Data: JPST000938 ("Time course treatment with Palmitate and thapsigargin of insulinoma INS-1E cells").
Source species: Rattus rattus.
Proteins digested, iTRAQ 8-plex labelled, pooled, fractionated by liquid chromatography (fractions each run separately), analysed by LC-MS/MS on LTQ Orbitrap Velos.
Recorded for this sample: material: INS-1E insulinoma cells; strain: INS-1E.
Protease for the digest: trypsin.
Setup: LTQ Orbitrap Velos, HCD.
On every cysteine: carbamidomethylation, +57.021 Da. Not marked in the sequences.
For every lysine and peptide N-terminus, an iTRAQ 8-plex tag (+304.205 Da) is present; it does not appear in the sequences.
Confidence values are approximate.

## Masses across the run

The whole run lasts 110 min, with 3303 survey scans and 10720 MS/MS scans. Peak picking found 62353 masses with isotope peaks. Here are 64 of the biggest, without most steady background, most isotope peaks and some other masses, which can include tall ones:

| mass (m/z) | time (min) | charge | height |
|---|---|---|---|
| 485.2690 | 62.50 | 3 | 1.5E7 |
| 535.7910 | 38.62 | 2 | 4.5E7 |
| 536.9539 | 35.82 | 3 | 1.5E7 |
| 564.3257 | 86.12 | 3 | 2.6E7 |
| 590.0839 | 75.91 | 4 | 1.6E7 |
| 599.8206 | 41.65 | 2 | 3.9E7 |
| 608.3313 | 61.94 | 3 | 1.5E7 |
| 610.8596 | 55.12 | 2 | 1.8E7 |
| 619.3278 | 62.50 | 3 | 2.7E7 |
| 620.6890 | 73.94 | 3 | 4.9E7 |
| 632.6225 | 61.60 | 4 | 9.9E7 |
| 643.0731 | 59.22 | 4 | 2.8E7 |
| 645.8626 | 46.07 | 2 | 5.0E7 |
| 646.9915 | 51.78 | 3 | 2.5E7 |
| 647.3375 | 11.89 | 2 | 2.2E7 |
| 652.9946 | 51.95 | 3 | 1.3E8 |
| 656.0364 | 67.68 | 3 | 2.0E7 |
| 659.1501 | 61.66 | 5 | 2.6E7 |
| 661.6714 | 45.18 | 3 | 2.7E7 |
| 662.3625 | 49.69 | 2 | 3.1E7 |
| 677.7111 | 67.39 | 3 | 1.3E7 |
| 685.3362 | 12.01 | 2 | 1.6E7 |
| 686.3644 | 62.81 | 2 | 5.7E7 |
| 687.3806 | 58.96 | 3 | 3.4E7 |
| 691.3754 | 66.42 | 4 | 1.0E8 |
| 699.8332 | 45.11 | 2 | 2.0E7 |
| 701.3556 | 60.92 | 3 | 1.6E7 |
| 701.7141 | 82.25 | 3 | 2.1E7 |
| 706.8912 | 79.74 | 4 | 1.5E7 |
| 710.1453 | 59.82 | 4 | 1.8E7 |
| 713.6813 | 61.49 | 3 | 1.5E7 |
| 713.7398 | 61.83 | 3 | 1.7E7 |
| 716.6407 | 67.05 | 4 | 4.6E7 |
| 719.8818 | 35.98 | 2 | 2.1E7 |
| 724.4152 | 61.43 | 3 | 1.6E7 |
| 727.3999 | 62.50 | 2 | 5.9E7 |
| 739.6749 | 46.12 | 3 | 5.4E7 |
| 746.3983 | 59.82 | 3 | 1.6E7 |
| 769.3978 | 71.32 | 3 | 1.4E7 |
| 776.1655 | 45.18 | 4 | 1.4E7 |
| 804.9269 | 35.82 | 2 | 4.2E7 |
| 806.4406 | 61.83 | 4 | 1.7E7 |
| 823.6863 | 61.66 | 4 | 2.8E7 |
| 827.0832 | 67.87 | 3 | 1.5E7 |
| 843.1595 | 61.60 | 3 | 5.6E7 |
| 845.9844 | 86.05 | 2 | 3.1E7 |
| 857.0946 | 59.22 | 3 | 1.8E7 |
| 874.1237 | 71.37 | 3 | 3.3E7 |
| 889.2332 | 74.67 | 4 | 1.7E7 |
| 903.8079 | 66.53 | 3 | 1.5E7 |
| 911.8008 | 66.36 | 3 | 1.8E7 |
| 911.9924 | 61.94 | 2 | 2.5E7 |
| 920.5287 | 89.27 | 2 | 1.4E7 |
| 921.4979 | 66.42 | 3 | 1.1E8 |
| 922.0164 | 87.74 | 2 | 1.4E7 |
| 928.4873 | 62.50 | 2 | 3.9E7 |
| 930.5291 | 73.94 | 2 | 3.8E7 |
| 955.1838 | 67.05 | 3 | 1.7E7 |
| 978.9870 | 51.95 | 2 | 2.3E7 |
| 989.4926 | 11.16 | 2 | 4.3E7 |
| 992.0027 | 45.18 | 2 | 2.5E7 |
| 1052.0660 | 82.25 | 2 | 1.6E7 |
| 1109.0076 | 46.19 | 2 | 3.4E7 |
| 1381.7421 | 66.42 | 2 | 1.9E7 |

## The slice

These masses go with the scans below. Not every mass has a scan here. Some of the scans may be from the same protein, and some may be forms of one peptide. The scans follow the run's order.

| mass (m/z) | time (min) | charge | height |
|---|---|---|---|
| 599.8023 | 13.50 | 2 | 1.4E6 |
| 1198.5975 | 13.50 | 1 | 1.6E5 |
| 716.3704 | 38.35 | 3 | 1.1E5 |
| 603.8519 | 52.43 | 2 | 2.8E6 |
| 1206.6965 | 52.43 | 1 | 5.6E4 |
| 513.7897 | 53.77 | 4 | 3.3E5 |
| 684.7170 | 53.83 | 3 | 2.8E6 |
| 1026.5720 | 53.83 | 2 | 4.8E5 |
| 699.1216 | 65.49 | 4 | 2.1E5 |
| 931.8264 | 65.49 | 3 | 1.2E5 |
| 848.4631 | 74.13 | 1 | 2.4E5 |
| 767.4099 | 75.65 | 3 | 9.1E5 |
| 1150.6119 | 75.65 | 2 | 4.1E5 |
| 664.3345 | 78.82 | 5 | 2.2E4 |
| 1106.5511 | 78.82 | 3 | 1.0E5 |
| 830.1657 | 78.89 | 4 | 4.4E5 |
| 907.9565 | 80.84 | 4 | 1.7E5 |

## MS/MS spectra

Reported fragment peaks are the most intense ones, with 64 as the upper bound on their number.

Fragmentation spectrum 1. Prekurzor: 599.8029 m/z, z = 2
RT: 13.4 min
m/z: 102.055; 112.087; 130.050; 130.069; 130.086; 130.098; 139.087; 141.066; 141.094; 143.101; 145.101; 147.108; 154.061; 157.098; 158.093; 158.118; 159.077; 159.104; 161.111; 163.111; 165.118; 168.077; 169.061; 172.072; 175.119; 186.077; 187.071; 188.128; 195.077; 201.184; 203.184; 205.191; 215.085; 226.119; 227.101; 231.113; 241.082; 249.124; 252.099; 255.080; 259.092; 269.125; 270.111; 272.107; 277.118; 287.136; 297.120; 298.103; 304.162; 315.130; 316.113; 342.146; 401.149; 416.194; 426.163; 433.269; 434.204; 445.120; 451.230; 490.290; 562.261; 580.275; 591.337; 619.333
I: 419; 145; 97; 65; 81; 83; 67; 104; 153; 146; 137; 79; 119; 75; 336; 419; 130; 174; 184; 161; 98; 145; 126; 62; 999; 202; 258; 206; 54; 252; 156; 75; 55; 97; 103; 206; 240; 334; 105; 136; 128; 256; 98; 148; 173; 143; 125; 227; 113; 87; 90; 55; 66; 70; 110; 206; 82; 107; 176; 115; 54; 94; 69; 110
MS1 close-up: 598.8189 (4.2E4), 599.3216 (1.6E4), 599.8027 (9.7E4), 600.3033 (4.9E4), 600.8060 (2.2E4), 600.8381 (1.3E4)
Identified fragments: 175.119 (y1), 304.162 (y2), 451.230 (y3), 580.275 (y4), 433.269 (b1), 490.290 (b2), 619.333 (b3), 158.093 (y1-17), 287.136 (y2-17), 434.204 (y3-17), 562.261 (y4-18), 591.337 (a3), 298.103 (internal-GEE-18), 316.113 (internal-GEE), 102.055 (Imm-E), 112.087 (Imm-R-17)
Interpretation: QGEEFER (99%)
Protein: Adenylate kinase isoenzyme 1 (Ak1, P39069, Rattus norvegicus)

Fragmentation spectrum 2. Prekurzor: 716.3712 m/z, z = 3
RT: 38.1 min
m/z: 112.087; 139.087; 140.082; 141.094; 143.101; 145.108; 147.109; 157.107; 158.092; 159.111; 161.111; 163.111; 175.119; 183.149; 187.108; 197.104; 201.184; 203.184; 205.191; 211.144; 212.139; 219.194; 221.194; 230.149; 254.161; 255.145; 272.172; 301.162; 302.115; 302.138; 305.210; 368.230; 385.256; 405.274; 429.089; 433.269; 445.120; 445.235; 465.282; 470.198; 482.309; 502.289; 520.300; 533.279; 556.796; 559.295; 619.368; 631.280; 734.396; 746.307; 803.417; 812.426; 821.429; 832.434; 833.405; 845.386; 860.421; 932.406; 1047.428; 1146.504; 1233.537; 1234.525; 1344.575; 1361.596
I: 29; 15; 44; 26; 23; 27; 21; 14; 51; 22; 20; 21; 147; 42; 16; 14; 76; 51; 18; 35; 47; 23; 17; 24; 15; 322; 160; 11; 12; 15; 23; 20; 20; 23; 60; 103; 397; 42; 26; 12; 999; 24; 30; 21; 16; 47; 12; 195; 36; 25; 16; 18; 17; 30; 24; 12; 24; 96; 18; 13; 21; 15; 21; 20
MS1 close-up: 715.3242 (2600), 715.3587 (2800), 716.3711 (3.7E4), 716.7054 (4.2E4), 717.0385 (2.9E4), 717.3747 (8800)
Identified fragments: 175.119 (y1), 272.172 (y2), 385.256 (y3), 482.309 (y4), 812.426 (y8), 556.796 (y11^2+), 433.269 (b1), 520.300 (b2), 619.368 (b3), 734.396 (b4), 821.429 (b5), 833.405 (b14^2+), 157.107 (y1-18), 158.092 (y1-17), 254.161 (y2-18), 255.145 (y2-17), 368.230 (y3-17), 465.282 (y4-17), 502.289 (b2-18), 803.417 (b5-18), 405.274 (a1), 159.111 (internal-SV-28), 183.149 (internal-PL-28), 187.108 (internal-SV), 211.144 (internal-PL), 301.162 (internal-SGR), 302.138 (internal-SVD), 112.087 (Imm-R-17), 305.210 (intact tag)
Interpretation: QSVDSVDSGRGTGDPLPR (99%)
Protein: Elongin-A (Eloa, Q63187, Rattus norvegicus)

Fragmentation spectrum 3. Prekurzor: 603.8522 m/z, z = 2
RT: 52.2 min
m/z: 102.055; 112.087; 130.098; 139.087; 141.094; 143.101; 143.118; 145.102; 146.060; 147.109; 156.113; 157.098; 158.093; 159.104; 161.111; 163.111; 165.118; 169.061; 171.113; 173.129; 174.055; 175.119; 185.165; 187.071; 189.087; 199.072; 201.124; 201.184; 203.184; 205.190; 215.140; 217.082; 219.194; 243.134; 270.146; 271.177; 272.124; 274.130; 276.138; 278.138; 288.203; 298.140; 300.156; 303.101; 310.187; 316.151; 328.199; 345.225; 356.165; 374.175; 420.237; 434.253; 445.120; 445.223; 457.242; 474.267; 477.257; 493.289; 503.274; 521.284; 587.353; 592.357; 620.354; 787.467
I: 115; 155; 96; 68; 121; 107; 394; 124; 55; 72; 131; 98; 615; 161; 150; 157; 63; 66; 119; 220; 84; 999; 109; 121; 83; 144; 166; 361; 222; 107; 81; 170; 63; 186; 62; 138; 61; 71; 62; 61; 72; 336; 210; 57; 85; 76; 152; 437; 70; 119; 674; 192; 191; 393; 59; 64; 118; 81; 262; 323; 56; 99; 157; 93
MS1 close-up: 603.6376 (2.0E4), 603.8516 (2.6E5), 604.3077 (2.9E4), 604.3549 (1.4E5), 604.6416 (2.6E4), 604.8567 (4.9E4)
Identified fragments: 175.119 (y1), 288.203 (y2), 345.225 (y3), 474.267 (y4), 587.353 (y5), 787.467 (y7), 420.237 (b1), 521.284 (b2), 620.354 (b3), 158.093 (y1-17), 271.177 (y2-17), 328.199 (y3-17), 457.242 (y4-17), 503.274 (b2-18), 493.289 (a2), 592.357 (a3), 300.156 (internal-IEG), 102.055 (Imm-E), 112.087 (Imm-R-17)
Interpretation: DTVIEGLR (99%)
Protein: 1-acylglycerol-3-phosphate O-acyltransferase 3 (Predicted), isoform CRA_b (Agpat3, A6JK33, Rattus norvegicus)

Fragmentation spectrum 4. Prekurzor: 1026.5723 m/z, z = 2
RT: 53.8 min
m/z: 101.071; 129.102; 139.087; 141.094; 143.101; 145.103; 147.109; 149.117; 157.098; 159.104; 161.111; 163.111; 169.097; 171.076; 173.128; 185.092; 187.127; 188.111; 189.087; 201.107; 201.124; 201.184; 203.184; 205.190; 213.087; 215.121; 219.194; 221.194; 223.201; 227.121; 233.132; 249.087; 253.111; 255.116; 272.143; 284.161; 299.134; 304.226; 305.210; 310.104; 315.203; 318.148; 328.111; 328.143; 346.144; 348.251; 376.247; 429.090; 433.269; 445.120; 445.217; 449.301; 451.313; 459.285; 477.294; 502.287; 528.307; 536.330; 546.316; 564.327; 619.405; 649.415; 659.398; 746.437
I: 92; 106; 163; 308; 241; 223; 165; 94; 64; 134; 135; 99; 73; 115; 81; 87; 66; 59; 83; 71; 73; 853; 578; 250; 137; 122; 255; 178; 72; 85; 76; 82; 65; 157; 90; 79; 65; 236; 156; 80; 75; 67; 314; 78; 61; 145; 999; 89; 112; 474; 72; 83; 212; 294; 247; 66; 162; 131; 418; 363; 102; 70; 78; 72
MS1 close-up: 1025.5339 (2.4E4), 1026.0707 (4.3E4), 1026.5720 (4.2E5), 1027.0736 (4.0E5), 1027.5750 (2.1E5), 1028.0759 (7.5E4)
Identified fragments: 451.313 (y1), 619.405 (y3), 376.247 (b1), 477.294 (b2), 564.327 (b3), 459.285 (b2-18), 546.316 (b3-18), 659.398 (b4-18), 746.437 (b5-18), 348.251 (a1), 449.301 (a2), 536.330 (a3), 328.111 (internal-PDD), 101.071 (Imm-Q), 305.210 (intact tag)
Interpretation: ATSISTQLPDDPAK (90%)
Protein: Dynactin subunit 4 (Dctn4, Q9QUR2, Rattus norvegicus)

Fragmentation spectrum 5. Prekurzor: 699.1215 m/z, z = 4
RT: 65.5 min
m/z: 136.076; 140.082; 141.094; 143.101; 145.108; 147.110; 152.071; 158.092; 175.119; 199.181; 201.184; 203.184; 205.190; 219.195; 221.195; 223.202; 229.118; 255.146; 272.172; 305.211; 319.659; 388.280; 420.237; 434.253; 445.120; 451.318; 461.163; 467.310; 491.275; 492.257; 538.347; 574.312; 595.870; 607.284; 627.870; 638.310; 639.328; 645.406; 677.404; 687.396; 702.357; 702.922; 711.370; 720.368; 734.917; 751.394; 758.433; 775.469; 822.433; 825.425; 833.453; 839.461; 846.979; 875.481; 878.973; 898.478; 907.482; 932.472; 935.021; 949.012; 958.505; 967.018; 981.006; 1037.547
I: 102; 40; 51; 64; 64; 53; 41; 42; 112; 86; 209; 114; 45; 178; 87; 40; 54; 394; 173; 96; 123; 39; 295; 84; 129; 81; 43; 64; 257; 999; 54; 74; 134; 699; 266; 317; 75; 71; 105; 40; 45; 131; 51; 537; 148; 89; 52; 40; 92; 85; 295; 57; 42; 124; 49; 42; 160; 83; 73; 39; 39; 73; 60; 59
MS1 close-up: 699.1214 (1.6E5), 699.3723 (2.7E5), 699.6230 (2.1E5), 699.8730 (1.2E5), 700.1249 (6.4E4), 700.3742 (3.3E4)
Identified fragments: 175.119 (y1), 272.172 (y2), 492.257 (y4), 607.284 (y5), 720.368 (y6), 833.453 (y7), 1037.547 (y9), 420.237 (b1), 491.275 (b2), 638.310 (b3), 751.394 (b4), 822.433 (b5), 627.870 (b6^2+), 677.404 (b7^2+), 734.917 (b8^2+), 878.973 (b11^2+), 907.482 (b12^2+), 981.006 (b13^2+), 158.092 (y1-17), 255.146 (y2-17), 702.357 (y6-18), 574.312 (b3-64), 687.396 (b4-64), 758.433 (b5-64), 898.478 (b12-18^2+), 229.118 (internal-ID), 136.076 (Imm-Y), 305.211 (intact tag)
Interpretation: DAM[Oxidation]LAKVDSSNGFLIDGYPR (99%)
Protein: Adenylate kinase isoenzyme 1 (Ak1, P39069, Rattus norvegicus)

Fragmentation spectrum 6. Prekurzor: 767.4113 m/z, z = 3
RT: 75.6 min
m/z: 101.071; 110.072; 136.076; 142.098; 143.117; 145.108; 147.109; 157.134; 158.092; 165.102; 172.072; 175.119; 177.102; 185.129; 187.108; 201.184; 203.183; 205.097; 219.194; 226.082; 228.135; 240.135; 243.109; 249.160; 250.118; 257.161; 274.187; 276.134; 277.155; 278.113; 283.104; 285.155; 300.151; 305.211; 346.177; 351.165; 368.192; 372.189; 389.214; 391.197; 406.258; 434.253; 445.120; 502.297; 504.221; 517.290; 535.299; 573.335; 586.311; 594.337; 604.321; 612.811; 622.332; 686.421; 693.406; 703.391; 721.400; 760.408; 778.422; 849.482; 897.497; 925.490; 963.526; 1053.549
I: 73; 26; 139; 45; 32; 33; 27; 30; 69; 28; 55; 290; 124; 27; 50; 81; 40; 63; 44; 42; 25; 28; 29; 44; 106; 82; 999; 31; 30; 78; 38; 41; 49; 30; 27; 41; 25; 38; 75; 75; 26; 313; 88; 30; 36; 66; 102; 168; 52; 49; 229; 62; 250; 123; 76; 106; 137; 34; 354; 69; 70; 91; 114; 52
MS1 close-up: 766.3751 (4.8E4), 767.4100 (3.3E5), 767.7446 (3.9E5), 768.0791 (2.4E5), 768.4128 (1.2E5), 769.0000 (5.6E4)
Identified fragments: 175.119 (y1), 274.187 (y2), 389.214 (y3), 502.297 (y4), 573.335 (y5), 686.421 (y6), 849.482 (y7), 963.526 (y8), 434.253 (b1), 535.299 (b2), 622.332 (b3), 721.400 (b4), 778.422 (b5), 925.490 (b6), 1053.549 (b7), 158.092 (y1-17), 257.161 (y2-17), 372.189 (y3-17), 517.290 (b2-18), 604.321 (b3-18), 703.391 (b4-18), 760.408 (b5-18), 406.258 (a1), 594.337 (a3), 693.406 (a4), 897.497 (a6), 157.134 (internal-IA-28), 172.072 (internal-NG), 177.102 (internal-GF-28), 185.129 (internal-IA), 187.108 (internal-SV), 205.097 (internal-GF), 228.135 (internal-LN), 243.109 (internal-QN), 249.160 (internal-YI-28), 250.118 (internal-NY-28), 276.134 (internal-FQ), 277.155 (internal-YI), 278.113 (internal-NY), 285.155 (internal-NGL), 300.151 (internal-AID), 391.197 (internal-LNY), 101.071 (Imm-Q), 136.076 (Imm-Y), 305.211 (intact tag)
Interpretation: ETSVGFQNGLNYIAIDVR (99%)
Protein: Insulin receptor substrate 2 (Irs2, F1MAL5, Rattus norvegicus)

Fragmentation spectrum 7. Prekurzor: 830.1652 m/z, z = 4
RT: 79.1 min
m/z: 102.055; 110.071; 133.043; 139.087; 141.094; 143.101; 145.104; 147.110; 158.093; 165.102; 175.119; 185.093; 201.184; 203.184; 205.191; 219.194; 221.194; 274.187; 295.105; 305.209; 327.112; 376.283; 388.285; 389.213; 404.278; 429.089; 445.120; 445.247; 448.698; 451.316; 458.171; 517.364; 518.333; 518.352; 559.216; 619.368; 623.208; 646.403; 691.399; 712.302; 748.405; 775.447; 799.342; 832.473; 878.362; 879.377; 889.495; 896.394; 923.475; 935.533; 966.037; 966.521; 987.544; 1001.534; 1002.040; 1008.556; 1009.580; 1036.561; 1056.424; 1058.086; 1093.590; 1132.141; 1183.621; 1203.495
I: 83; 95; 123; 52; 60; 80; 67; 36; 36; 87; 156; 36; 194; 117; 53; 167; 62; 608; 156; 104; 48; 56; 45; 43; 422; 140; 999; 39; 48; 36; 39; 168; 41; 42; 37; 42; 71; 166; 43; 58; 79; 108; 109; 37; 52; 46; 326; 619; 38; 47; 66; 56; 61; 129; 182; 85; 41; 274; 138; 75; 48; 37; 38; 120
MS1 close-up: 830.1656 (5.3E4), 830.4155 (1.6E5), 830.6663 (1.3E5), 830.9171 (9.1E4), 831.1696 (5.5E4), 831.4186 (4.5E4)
Identified fragments: 175.119 (y1), 274.187 (y2), 389.213 (y3), 712.302 (y5), 799.342 (y6), 896.394 (y7), 448.698 (y7^2+), 1056.424 (y8), 1203.495 (y9), 404.278 (b1), 517.364 (b2), 646.403 (b3), 775.447 (b4), 832.473 (b5), 889.495 (b6), 1036.561 (b7), 1183.621 (b8), 966.037 (b12^2+), 1001.534 (b13^2+), 1058.086 (b14^2+), 158.093 (y1-17), 879.377 (y7-17), 376.283 (a1), 1008.556 (a7), 185.093 (internal-PS), 619.368 (internal-EKG), 623.208 (internal-PSCYD), 691.399 (internal-EEK), 748.405 (internal-EEKG), 102.055 (Imm-E), 133.043 (Imm-C(cam)), 305.209 (intact tag), 1002.040 (b13^2+ isotope)
Interpretation: VLEEGGFFEEKGAIFCPSCYDVR (99%)
Protein: PDZ and LIM domain protein 7 (Pdlim7, Q9Z1Z9, Rattus norvegicus)

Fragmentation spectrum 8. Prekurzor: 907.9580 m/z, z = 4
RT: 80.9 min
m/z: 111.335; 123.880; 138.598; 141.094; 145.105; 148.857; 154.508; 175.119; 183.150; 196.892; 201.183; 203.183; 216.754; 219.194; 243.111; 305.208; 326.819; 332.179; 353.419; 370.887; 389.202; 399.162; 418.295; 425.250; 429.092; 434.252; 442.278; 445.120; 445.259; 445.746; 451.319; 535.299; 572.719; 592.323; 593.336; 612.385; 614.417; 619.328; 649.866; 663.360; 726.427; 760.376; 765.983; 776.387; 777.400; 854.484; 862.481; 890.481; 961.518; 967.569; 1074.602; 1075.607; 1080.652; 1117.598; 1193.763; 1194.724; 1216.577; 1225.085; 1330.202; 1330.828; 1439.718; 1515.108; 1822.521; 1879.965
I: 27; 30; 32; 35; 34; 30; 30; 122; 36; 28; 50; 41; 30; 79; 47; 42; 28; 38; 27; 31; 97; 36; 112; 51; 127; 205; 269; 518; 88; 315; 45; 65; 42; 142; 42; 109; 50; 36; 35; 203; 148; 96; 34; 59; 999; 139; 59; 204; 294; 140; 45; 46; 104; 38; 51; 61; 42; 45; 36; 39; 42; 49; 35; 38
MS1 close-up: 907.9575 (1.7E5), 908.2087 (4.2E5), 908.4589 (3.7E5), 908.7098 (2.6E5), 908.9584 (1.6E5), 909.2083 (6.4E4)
Identified fragments: 175.119 (y1), 442.278 (y4), 612.385 (y6), 726.427 (y7), 854.484 (y8), 967.569 (y9), 1080.652 (y10), 1193.763 (y11), 434.252 (b1), 535.299 (b2), 592.323 (b3), 663.360 (b4), 777.400 (b5), 890.481 (b6), 961.518 (b7), 1074.602 (b8), 425.250 (y4-17), 760.376 (b5-17), 862.481 (a6), 243.111 (internal-QN), 305.208 (intact tag), 593.336 (b3 isotope), 1075.607 (b8 isotope)
Interpretation: ETGANLAICQWGFDDEAN[Deamidated]HLLLQNGLPAVR with an M+1 precursor (70%); else ETGANLAICQ[Deamidated]WGFDDEANHLLLQNGLPAVR with an M+1 precursor (15%); else ETGANLAICQWGFDDEANHLLLQNGLPAVR with an M+2 precursor (5%)
Protein: T-complex protein 1 subunit epsilon (Cct5, Q68FQ0, Rattus norvegicus)

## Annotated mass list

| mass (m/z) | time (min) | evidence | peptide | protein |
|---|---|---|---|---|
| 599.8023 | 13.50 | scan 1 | QGEEFER | Ak1 |
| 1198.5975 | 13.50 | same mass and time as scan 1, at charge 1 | QGEEFER | Ak1 |
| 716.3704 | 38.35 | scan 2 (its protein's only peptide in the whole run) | QSVDSVDSGRGTGDPLPR | Eloa (rests on one peptide) |
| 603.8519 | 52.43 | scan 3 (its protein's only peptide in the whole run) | DTVIEGLR | Agpat3 (rests on one peptide) |
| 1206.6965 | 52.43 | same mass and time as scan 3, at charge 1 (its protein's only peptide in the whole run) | DTVIEGLR | Agpat3 (rests on one peptide) |
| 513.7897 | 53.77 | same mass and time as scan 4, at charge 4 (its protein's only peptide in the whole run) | ATSISTQLPDDPAK | Dctn4 (rests on one peptide) |
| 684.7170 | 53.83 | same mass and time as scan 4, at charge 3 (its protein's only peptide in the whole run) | ATSISTQLPDDPAK | Dctn4 (rests on one peptide) |
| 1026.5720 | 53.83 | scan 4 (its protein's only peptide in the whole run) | ATSISTQLPDDPAK | Dctn4 (rests on one peptide) |
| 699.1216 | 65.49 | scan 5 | DAM[Oxidation]LAKVDSSNGFLIDGYPR | Ak1 |
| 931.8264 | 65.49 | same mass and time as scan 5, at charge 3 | DAM[Oxidation]LAKVDSSNGFLIDGYPR | Ak1 |
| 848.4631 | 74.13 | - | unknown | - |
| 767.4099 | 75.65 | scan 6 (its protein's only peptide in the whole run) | ETSVGFQNGLNYIAIDVR | Irs2 (rests on one peptide) |
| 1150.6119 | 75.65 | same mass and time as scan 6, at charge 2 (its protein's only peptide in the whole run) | ETSVGFQNGLNYIAIDVR | Irs2 (rests on one peptide) |
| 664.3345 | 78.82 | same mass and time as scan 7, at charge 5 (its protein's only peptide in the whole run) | VLEEGGFFEEKGAIFCPSCYDVR | Pdlim7 (rests on one peptide) |
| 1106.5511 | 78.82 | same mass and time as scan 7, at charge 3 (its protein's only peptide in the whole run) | VLEEGGFFEEKGAIFCPSCYDVR | Pdlim7 (rests on one peptide) |
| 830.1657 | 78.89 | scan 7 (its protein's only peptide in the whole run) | VLEEGGFFEEKGAIFCPSCYDVR | Pdlim7 (rests on one peptide) |
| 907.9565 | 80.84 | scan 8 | ETGANLAICQWGFDDEAN[Deamidated]HLLLQNGLPAVR with an M+1 precursor (uncertain) | Cct5 |

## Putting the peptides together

- Scans 1 and 5: 2 peptides of Adenylate kinase isoenzyme 1 (Ak1, P39069, Rattus norvegicus). These scans cover residues 78-97 and 101-107 of its 194 residues.